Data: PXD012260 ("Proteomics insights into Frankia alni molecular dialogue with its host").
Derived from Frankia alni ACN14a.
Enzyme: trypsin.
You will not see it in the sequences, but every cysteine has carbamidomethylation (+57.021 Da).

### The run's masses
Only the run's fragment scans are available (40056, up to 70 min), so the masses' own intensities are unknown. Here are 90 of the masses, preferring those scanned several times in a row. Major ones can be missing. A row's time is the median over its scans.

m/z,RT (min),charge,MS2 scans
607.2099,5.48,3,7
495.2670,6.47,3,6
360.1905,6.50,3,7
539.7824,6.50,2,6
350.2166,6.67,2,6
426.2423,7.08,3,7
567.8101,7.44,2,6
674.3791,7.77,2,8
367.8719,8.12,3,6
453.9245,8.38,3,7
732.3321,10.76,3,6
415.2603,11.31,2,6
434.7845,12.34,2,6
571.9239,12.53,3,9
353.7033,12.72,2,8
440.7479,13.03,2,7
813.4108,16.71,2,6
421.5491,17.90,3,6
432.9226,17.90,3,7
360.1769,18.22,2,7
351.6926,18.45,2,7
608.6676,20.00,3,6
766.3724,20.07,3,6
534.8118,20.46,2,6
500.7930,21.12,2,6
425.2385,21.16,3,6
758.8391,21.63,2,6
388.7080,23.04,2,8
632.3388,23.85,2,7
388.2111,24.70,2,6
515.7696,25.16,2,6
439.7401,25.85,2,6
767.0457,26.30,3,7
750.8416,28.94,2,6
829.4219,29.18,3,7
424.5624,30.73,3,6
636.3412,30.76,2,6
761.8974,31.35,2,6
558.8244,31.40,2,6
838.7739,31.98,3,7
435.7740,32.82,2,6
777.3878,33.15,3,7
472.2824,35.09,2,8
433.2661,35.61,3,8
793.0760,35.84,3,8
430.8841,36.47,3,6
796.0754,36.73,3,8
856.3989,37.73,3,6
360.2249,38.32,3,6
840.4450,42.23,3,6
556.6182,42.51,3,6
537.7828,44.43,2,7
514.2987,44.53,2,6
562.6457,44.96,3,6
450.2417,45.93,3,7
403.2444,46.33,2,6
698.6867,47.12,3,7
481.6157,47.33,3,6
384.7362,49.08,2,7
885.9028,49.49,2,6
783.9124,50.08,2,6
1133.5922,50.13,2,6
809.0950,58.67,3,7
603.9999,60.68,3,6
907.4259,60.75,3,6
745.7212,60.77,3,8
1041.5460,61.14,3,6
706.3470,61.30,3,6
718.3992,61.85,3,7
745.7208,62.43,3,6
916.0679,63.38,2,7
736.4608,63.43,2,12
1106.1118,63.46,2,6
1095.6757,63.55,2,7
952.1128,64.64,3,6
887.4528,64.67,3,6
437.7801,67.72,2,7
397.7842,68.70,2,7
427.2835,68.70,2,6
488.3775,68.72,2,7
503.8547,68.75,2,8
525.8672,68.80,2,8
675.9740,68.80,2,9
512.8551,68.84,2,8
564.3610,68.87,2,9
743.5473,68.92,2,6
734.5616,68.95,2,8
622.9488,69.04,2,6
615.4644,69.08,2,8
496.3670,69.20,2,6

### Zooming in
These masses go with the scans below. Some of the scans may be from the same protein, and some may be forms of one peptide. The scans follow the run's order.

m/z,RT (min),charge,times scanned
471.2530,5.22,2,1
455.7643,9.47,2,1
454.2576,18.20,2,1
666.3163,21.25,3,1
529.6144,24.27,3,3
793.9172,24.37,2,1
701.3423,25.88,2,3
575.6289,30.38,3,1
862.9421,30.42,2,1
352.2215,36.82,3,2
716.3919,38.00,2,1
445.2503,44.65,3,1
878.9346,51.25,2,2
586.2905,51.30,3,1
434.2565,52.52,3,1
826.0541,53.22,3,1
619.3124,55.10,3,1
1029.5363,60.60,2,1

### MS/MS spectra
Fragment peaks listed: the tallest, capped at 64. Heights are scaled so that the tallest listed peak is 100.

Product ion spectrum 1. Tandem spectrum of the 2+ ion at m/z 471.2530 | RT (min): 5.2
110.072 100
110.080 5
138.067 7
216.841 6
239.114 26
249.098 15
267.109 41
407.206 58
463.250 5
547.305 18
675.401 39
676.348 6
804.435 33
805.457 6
Peptide: HELVCRK [98%]
From: Cyclopropane-fatty-acyl-phospholipid synthase (cfa, Q0RHH6)
Peak identities:
immonium H: 110.072
a2: 239.114
b2-H2O: 249.098
b2: 267.109
y3: 463.250
y5: 675.401
y6: 804.435

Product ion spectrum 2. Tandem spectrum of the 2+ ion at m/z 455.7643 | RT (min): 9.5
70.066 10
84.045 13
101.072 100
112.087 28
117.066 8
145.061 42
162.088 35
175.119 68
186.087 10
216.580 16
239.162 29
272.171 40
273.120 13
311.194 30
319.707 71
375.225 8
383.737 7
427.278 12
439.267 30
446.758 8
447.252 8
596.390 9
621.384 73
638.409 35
Peptide: SGQPLRPR [95%]
From: Cyclopropane-fatty-acyl-phospholipid synthase (cfa, Q0RHH6)
Peak identities:
immonium P: 70.066
immonium Q-NH3: 84.045
immonium Q: 101.072
immonium R-NH3: 112.087
a2: 117.066
b2: 145.061
y1: 175.119
int. GQ: 186.087
y2: 272.171
b3: 273.120
y5-NH3 2+: 311.194
y5 2+: 319.707
y6-NH3 2+: 375.225
y6 2+: 383.737
precursor-H2O 2+: 446.758
precursor-NH3 2+: 447.252
y5-NH3: 621.384
y5: 638.409

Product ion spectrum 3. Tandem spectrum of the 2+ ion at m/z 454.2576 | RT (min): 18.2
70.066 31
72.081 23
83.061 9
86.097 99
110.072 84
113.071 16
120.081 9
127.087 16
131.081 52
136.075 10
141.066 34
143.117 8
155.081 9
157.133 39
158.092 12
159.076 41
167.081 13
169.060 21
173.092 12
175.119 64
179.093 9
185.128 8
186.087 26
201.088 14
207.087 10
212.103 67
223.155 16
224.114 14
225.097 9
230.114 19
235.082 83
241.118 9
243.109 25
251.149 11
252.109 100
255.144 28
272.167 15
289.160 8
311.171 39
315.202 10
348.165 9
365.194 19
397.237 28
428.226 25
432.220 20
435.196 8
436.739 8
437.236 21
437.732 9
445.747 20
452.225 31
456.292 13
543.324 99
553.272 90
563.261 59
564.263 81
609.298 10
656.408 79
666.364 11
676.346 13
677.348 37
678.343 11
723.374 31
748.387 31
Peptide: NHLSALPR [99%]
From: Cyclopropane-fatty-acyl-phospholipid synthase (cfa, Q0RHH6)
Peak identities:
immonium P: 70.066
immonium L/I: 86.097
immonium H: 110.072
int. AL-CO: 157.133
y1-NH3: 158.092
y1: 175.119
int. AL: 185.128
int. HL-CO: 223.155
a2: 224.114
b2-NH3: 235.082
int. HL: 251.149
b2: 252.109
y2-NH3: 255.144
b3-NH3: 348.165
b3: 365.194
y7 2+: 397.237
b4-NH3: 435.196
precursor-NH3 2+: 445.747
b4: 452.225
y4: 456.292
y5: 543.324
y6: 656.408
Looks chimeric with: ASAIMQER (2+), giving b2 159.076, b3 230.114, y3 432.220, y4 563.261, y5 676.346

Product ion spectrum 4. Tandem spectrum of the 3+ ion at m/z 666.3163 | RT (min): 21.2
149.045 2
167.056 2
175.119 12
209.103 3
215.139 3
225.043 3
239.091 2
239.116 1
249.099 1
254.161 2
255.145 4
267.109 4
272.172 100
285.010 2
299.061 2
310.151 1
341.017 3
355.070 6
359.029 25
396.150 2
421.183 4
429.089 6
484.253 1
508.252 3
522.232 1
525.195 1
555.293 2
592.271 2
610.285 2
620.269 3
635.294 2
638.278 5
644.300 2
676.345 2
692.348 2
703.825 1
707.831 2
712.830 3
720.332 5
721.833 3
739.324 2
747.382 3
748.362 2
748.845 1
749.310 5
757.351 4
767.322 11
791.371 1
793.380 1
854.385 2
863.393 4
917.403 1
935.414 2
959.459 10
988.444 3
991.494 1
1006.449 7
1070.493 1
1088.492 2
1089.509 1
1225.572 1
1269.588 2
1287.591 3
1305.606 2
Peptide: ELEEHEPAAPTTHAPDPR [99%]
From: Cyclopropane-fatty-acyl-phospholipid synthase (cfa, Q0RHH6)
Peak identities:
y1: 175.119
int. HA: 209.103
a2: 215.139
int. TH: 239.116
int. EH-H2O: 249.099
y2-H2O: 254.161
y2-NH3: 255.145
int. EH: 267.109
y2: 272.172
int. THA: 310.151
int. EEH: 396.150
int. HAPD: 421.183
y4: 484.253
int. PTTHA: 508.252
int. EEHE: 525.195
y5: 555.293
a5: 610.285
b5-H2O: 620.269
b5: 638.278
b12-H2O 2+: 644.300
y6: 692.348
b13-H2O 2+: 712.830
b13 2+: 721.833
a6: 739.324
b6-H2O: 749.310
b14 2+: 757.351
b6: 767.322
b16-H2O 2+: 854.385
b16 2+: 863.393
b8-H2O: 917.403
b8: 935.414
b9-H2O: 988.444
y9: 991.494
b9: 1006.449
b12-H2O: 1287.591
b12: 1305.606

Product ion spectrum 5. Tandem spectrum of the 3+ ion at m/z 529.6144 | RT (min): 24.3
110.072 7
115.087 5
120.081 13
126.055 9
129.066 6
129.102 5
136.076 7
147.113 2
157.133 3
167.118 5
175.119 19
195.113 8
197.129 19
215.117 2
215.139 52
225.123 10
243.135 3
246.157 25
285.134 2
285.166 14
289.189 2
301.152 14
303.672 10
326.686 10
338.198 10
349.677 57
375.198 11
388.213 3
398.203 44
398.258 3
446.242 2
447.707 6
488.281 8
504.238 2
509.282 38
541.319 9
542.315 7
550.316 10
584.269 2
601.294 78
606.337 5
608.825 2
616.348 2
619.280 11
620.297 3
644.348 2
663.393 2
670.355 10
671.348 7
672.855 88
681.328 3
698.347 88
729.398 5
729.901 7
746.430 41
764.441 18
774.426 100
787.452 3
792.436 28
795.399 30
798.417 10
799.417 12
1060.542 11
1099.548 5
Peptide: ELGARPPAPPPEEAR [99%]
From: Cyclopropane-fatty-acyl-phospholipid synthase (cfa, Q0RHH6)
Peak identities:
int. GA: 129.066
int. PP-CO: 167.118
y1: 175.119
int. PP: 195.113
a2: 215.139
b2-H2O: 225.123
b2: 243.135
y2: 246.157
int. GAR: 285.166
y5 2+: 301.152
b6-H2O 2+: 303.672
y6 2+: 349.677
y3: 375.198
b8-NH3 2+: 388.213
y7 2+: 398.203
y4: 504.238
b5-H2O: 509.282
y5-NH3: 584.269
y5: 601.294
b6-H2O: 606.337
y11 2+: 608.825
y12 2+: 644.348
b13 2+: 671.348
y13 2+: 672.855
y6: 698.347
y14 2+: 729.398
y14 2+ iso1: 729.901
a8: 764.441
b8-H2O: 774.426
b8: 792.436
y7: 795.399
y10: 1060.542

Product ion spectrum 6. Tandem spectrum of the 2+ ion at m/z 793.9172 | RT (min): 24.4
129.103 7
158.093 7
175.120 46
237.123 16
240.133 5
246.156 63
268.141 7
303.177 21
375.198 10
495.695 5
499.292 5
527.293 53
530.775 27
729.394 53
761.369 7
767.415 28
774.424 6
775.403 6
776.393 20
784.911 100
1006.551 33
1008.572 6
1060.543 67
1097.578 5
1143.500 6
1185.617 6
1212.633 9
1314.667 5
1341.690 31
The same neutral mass as scan 5, at another charge and at about the same time. The peaks in common include that scan's y1, y2, y3, y10 and y14 2+.
Peptide: ELGARPPAPPPEEAR [90%]
From: Cyclopropane-fatty-acyl-phospholipid synthase (cfa, Q0RHH6)
Peak identities:
y1-NH3: 158.093
y1: 175.120
y2: 246.156
y3: 375.198
b5: 527.293
y10 2+: 530.775
y14 2+: 729.394
b8-H2O: 774.424
b8-NH3: 775.403
precursor-H2O 2+: 784.911
y10: 1060.543
b12: 1212.633
b13: 1341.690

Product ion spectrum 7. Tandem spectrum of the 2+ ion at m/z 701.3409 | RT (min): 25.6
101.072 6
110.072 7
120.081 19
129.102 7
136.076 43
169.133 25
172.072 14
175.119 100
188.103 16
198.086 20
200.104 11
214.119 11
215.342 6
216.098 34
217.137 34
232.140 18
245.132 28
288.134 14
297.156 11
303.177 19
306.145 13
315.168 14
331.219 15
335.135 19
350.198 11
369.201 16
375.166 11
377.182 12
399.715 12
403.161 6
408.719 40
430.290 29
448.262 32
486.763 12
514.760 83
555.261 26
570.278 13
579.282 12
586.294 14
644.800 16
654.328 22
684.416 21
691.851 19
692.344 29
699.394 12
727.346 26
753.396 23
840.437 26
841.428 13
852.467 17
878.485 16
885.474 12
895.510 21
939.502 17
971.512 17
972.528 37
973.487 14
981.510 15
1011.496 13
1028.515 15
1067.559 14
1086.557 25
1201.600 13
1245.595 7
Peptide: LMEPDEAADVRR [99%]
From: Magnesium (Mg2+) transporter (FRAAL6070, Q0RCY0)
Peak identities:
y1: 175.119
a2: 217.137
b2: 245.132
y2: 331.219
y7-H2O 2+: 399.715
y7 2+: 408.719
y3: 430.290
y9 2+: 514.760
y10-H2O 2+: 570.278
y10 2+: 579.282
y11 2+: 644.800
precursor-H2O 2+: 692.344
y9: 1028.515
Looks chimeric with: ASFAEPVPAAERR (2+), giving b3 306.145, b4 377.182, y6 699.394, y8 895.510

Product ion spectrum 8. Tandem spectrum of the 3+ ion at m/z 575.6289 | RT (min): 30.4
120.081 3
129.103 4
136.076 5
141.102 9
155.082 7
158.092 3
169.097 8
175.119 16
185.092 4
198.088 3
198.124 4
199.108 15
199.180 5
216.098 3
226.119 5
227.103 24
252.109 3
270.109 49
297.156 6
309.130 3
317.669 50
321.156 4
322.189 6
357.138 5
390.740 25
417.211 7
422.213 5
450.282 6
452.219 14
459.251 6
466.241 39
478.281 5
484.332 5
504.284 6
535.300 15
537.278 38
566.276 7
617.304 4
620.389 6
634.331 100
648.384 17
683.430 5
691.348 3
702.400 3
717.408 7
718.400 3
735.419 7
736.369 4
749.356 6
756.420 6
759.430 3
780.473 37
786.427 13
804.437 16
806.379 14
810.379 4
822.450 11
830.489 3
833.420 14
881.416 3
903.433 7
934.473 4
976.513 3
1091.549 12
Peptide: LLNHGISSPGDPAGAYR [99%]
From: Cyclopropane-fatty-acyl-phospholipid synthase (cfa, Q0RHH6)
Peak identities:
immonium Y: 136.076
int. PA-CO: 141.102
int. PG: 155.082
y1-NH3: 158.092
int. PA: 169.097
y1: 175.119
int. SP: 185.092
a2: 199.180
int. PAG: 226.119
int. NH: 252.109
int. PGD: 270.109
int. PAGA: 297.156
int. NHG: 309.130
y6 2+: 317.669
y2-NH3: 321.156
int. SPGD: 357.138
int. LNHG: 422.213
a4: 450.282
y9 2+: 452.219
y4: 466.241
b4: 478.281
b5: 535.300
y5: 537.278
y6-NH3: 617.304
a6: 620.389
y6: 634.331
b6: 648.384
b7-H2O: 717.408
b7: 735.419
y7: 749.356
b8-H2O: 804.437
y8: 806.379
b8: 822.450
y9: 903.433
b10: 976.513
b11: 1091.549

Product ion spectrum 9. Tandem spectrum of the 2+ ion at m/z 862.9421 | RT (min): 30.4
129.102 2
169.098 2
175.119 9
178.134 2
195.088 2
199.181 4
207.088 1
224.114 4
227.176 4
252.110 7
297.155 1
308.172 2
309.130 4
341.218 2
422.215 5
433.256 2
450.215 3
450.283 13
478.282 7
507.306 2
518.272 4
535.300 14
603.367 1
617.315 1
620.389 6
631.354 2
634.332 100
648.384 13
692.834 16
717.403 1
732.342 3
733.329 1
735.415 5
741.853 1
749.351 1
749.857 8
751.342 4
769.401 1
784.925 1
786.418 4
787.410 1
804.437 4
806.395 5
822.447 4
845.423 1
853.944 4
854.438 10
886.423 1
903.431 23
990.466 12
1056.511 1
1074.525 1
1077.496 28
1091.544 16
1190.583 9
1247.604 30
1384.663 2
Same neutral mass as scan 8, in a different charge state and at about the same time. Recurring here: that scan's b5, b6, b7, b8, b11, y1, y6 and y9.
Peptide: LLNHGISSPGDPAGAYR [99%]
From: Cyclopropane-fatty-acyl-phospholipid synthase (cfa, Q0RHH6)
Peak identities:
int. PA: 169.098
y1: 175.119
int. HG: 195.088
a2: 199.181
int. NH-CO: 224.114
b2: 227.176
int. NH: 252.110
int. PAGA: 297.155
int. HGI: 308.172
int. NHG: 309.130
b3: 341.218
int. LNHG: 422.215
a4: 450.283
b4: 478.282
a5: 507.306
b5-NH3: 518.272
b5: 535.300
a6: 620.389
b6-NH3: 631.354
y6: 634.332
b6: 648.384
y14 2+: 692.834
b7-H2O: 717.403
b7: 735.415
y15 2+: 749.857
b8-H2O: 804.437
b8: 822.447
y9: 903.431
y10: 990.466
b11-NH3: 1074.525
y11: 1077.496
b11: 1091.544
y12: 1190.583
y13: 1247.604
y14: 1384.663

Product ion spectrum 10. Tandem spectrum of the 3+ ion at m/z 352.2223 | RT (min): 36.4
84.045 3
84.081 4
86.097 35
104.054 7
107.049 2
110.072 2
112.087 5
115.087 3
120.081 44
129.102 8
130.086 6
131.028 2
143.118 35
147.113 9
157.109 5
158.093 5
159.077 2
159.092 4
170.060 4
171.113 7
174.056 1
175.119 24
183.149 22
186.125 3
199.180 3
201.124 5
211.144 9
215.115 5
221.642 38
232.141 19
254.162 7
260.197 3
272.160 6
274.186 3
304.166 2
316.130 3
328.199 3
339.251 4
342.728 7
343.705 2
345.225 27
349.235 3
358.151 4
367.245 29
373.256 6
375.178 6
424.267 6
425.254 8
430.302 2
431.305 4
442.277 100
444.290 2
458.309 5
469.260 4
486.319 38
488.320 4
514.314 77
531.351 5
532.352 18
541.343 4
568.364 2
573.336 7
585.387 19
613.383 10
Peptide: RPIFVPIGR [99%]
From: Magnesium (Mg2+) transporter (FRAAL6070, Q0RCY0)
Peak identities:
immonium L/I: 86.097
immonium R-NH3: 112.087
immonium F: 120.081
int. IG-CO: 143.118
y1-H2O: 157.109
y1-NH3: 158.093
int. IG: 171.113
y1: 175.119
int. PI-CO: 183.149
int. PI: 211.144
y2-NH3: 215.115
y4 2+: 221.642
y2: 232.141
b2: 254.162
y3-NH3: 328.199
a3: 339.251
y3: 345.225
b3-H2O: 349.235
b3: 367.245
y4-H2O: 424.267
y4-NH3: 425.254
y4: 442.277
a4: 486.319
b4: 514.314
y5: 541.343
a5: 585.387
b5: 613.383

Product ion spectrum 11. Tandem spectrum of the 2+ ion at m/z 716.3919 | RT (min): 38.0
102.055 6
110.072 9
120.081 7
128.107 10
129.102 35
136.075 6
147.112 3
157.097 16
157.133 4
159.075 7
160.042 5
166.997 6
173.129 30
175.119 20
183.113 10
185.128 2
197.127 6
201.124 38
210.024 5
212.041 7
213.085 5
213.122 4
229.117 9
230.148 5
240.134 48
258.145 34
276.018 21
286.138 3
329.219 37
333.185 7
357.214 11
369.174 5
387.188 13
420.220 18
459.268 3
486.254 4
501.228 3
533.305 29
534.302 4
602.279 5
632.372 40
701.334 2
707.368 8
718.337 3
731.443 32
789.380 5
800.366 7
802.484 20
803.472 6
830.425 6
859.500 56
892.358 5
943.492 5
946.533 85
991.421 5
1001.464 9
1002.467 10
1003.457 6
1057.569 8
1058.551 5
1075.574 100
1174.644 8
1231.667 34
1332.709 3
Peptide: VTGVESGAVVLSSAR [99%]
From: Magnesium (Mg2+) transporter (FRAAL6070, Q0RCY0)
Peak identities:
immonium E: 102.055
int. GV-CO: 129.102
int. GV: 157.097
int. TG: 159.075
a2: 173.129
y1: 175.119
b2-H2O: 183.113
b2: 201.124
int. VE: 229.117
a3: 230.148
b3-H2O: 240.134
b3: 258.145
int. GVE: 286.138
a4: 329.219
y3: 333.185
b4: 357.214
int. TGVE: 387.188
y4: 420.220
b5: 486.254
y5: 533.305
y6: 632.372
y7: 731.443
y8: 802.484
y9: 859.500
y10: 946.533
y11-H2O: 1057.569
y11-NH3: 1058.551
y11: 1075.574
y12: 1174.644
y13: 1231.667
y14: 1332.709

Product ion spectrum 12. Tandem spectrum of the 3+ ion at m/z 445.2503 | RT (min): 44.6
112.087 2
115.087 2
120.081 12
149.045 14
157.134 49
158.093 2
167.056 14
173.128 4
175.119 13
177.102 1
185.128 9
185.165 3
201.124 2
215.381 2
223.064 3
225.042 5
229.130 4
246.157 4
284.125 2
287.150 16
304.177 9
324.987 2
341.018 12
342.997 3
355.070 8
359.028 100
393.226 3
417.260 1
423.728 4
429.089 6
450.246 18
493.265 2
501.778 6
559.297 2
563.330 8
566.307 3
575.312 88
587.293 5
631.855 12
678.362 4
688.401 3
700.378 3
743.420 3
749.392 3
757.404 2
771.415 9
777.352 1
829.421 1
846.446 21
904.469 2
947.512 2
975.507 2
Peptide: ALFRPGELGFAR [99%]
From: Cyclopropane-fatty-acyl-phospholipid synthase (cfa, Q0RHH6)
Peak identities:
immonium R-NH3: 112.087
immonium F: 120.081
a2: 157.134
y1-NH3: 158.093
y1: 175.119
b2: 185.128
y2-NH3: 229.130
y2: 246.157
int. PGE: 284.125
int. FR: 304.177
y3: 393.226
int. LFR: 417.260
y8 2+: 423.728
y4: 450.246
y9-NH3 2+: 493.265
y9 2+: 501.778
y5: 563.330
y10-H2O 2+: 566.307
y10 2+: 575.312
y11 2+: 631.855
a7: 743.420
y7: 749.392
b7: 771.415
y8-NH3: 829.421
y8: 846.446

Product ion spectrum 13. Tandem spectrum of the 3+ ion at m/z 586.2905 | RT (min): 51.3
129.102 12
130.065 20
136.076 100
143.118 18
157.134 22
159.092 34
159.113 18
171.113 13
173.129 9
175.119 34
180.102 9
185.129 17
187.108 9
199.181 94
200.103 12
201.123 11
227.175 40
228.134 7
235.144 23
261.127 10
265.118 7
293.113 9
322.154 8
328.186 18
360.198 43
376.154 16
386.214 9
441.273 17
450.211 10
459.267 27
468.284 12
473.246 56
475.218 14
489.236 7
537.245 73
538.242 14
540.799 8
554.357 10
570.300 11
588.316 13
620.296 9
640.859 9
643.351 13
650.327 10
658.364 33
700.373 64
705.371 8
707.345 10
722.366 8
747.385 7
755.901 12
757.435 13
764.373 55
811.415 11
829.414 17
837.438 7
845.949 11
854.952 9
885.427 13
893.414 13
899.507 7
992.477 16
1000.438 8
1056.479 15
Peptide: ALEENWDAAVAQVGAGR [99%]
From: Cyclopropane-fatty-acyl-phospholipid synthase (cfa, Q0RHH6)
Peak identities:
a2: 157.134
immonium W: 159.092
y1: 175.119
b2: 185.129
int. VGA: 228.134
y4: 360.198
y5: 459.267
y6-NH3: 570.300
y7: 658.364
y8: 757.435
y10: 899.507
b9: 1000.438

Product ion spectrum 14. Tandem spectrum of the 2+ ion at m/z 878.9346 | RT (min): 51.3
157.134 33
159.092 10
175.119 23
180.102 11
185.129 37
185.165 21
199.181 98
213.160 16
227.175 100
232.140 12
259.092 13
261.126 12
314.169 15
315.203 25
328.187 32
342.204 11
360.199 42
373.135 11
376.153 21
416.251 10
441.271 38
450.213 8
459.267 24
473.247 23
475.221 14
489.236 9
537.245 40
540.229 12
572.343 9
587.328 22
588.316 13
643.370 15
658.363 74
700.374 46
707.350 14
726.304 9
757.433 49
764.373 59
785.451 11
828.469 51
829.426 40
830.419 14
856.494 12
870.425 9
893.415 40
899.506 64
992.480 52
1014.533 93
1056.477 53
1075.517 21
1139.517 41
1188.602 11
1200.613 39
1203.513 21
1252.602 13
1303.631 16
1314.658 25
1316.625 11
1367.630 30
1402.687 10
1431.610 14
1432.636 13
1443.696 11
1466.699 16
Same neutral mass as scan 13, at another charge and at about the same time. The peaks in common include that scan's b2, y1, y4, y5, y7, y8 and y10.
Peptide: ALEENWDAAVAQVGAGR [99%]
From: Cyclopropane-fatty-acyl-phospholipid synthase (cfa, Q0RHH6)
Peak identities:
a2: 157.134
immonium W: 159.092
y1: 175.119
b2: 185.129
y2: 232.140
b3: 314.169
y4: 360.199
int. EEN: 373.135
y5: 459.267
b5-NH3: 540.229
y6: 587.328
y7: 658.363
b6-NH3: 726.304
y8: 757.433
y9: 828.469
precursor-NH3 2+: 870.425
y10: 899.506
y11: 1014.533
y12: 1200.613
y13: 1314.658
y14: 1443.696
Looks chimeric with: LIVDLM[Oxidation]YEGGISQM[Oxidation]R (2+), giving b2 227.175, b4 441.271, y3 450.213, y4 537.245, y6 707.350, y7 764.373, y8 893.415, y9 1056.477, y10 1203.513

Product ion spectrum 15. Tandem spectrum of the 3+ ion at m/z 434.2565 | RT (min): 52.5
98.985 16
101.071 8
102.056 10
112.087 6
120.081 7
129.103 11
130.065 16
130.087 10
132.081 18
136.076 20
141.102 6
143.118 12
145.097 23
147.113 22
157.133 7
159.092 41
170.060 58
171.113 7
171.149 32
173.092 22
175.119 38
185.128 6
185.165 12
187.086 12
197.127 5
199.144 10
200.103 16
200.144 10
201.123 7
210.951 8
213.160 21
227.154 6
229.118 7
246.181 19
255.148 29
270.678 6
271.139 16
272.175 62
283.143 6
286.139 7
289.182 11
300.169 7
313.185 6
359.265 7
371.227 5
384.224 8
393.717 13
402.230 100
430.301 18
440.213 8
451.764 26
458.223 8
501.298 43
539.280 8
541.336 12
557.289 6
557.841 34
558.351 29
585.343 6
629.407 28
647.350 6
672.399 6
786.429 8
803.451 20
Peptide: WIVVPEVFRR [99%]
From: Cyclohex-1-ene-1-carboxylate:CoA ligase (FRAAL3521, Q0RJZ6)
Peak identities:
immonium E: 102.056
immonium R-NH3: 112.087
immonium F: 120.081
immonium W: 159.092
y1: 175.119
a2: 272.175
y4 2+: 289.182
b2: 300.169
y6-NH3 2+: 393.717
y6 2+: 402.230
y7 2+: 451.764
y8 2+: 501.298
y9 2+: 557.841
y6-NH3: 786.429
y6: 803.451
Looks chimeric with: TAVVEGLAQAIVK (3+), giving y1 147.113, b2 173.092, y2 246.181, y3 359.265, b4 371.227, y4 430.301, b6 557.289

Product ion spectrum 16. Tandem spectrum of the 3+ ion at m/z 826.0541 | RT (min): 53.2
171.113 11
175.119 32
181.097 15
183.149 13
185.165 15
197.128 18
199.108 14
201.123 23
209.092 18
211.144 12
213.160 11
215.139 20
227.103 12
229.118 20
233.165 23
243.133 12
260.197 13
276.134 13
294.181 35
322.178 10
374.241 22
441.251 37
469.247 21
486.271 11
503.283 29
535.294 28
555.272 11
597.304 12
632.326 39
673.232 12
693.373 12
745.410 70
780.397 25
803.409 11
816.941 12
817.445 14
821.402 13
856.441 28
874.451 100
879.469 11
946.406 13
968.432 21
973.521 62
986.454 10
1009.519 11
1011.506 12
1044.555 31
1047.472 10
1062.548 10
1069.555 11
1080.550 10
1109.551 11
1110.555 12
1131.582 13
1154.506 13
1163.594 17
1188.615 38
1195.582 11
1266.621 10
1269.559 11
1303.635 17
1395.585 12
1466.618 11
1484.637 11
Peptide: no peptide assigned

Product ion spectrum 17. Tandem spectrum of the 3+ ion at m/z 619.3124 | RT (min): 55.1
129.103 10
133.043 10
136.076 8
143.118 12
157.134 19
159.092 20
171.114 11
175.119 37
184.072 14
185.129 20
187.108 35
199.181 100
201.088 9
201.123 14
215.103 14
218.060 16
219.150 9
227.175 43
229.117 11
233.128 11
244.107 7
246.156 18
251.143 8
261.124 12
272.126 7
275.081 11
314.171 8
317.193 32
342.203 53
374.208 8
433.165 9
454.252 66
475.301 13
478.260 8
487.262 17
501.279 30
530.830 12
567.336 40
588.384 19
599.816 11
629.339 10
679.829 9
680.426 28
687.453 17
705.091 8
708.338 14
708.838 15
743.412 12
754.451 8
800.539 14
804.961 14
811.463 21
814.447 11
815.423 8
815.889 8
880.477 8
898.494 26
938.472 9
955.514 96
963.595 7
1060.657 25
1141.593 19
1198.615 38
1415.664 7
Peptide: LLDVGCGWGSMLIHAAR [99%]
From: Cyclopropane-fatty-acyl-phospholipid synthase (cfa, Q0RHH6)
Peak identities:
immonium C(cam): 133.043
immonium W: 159.092
y1: 175.119
int. DV-CO: 187.108
a2: 199.181
int. LD-CO: 201.123
int. DV: 215.103
int. GC: 218.060
b2: 227.175
int. LD: 229.117
int. GW: 244.107
y2: 246.156
int. DVG: 272.126
int. GCG: 275.081
y3: 317.193
b3: 342.203
y4: 454.252
y9 2+: 478.260
y5: 567.336
y11 2+: 599.816
y12 2+: 679.829
y6: 680.426
y13 2+: 708.338
y13 2+ iso1: 708.838
y7: 811.463
y8-H2O: 880.477
y8: 898.494
y9: 955.514
y10: 1141.593
y11: 1198.615
y13: 1415.664

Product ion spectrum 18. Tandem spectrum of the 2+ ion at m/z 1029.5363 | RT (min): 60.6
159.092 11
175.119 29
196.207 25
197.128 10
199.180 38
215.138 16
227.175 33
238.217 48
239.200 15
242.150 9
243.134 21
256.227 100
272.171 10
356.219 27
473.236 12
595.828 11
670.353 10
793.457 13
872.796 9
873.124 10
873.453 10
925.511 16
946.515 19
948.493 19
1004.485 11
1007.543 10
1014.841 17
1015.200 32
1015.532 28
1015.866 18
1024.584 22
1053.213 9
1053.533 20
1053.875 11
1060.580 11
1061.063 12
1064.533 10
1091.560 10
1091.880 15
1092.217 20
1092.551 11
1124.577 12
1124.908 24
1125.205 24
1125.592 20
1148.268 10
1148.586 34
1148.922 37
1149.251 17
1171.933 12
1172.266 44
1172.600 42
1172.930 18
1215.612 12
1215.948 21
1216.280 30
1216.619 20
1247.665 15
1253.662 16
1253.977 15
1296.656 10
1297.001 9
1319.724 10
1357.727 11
Peptide: unknown

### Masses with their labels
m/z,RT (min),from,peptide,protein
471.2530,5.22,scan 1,HELVCRK,cfa
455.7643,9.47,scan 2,SGQPLRPR,cfa
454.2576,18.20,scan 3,NHLSALPR,cfa
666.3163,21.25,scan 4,ELEEHEPAAPTTHAPDPR,cfa
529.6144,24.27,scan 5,ELGARPPAPPPEEAR,cfa
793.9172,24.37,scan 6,ELGARPPAPPPEEAR,cfa
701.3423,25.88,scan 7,LMEPDEAADVRR,Magnesium (Mg2+) transporter (Q0RCY0)
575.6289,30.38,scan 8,LLNHGISSPGDPAGAYR,cfa
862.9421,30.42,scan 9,LLNHGISSPGDPAGAYR,cfa
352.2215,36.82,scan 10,RPIFVPIGR,Magnesium (Mg2+) transporter (Q0RCY0)
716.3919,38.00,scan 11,VTGVESGAVVLSSAR,Magnesium (Mg2+) transporter (Q0RCY0)
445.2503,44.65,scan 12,ALFRPGELGFAR,cfa
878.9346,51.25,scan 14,ALEENWDAAVAQVGAGR,cfa
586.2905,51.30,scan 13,ALEENWDAAVAQVGAGR,cfa
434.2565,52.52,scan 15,WIVVPEVFRR,Cyclohex-1-ene-1-carboxylate:CoA ligase (Q0RJZ6)
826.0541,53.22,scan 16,unknown,-
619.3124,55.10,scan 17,LLDVGCGWGSMLIHAAR,cfa
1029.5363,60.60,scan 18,unknown,-

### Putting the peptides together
- Scans 1, 2, 3, 4, 5, 6, 8, 9, 12, 13, 14 and 17: 9 peptides of Cyclopropane-fatty-acyl-phospholipid synthase (cfa, Q0RHH6). These scans cover residues 6-23, 75-86, 107-114, 130-144, 200-206, 215-231, 312-328, 392-408 and 443-450 of its 464 residues.
- Scans 7, 10 and 11: 3 peptides of Magnesium (Mg2+) transporter (FRAAL6070, Q0RCY0). These scans cover residues 48-71 and 249-260 of its 438 residues.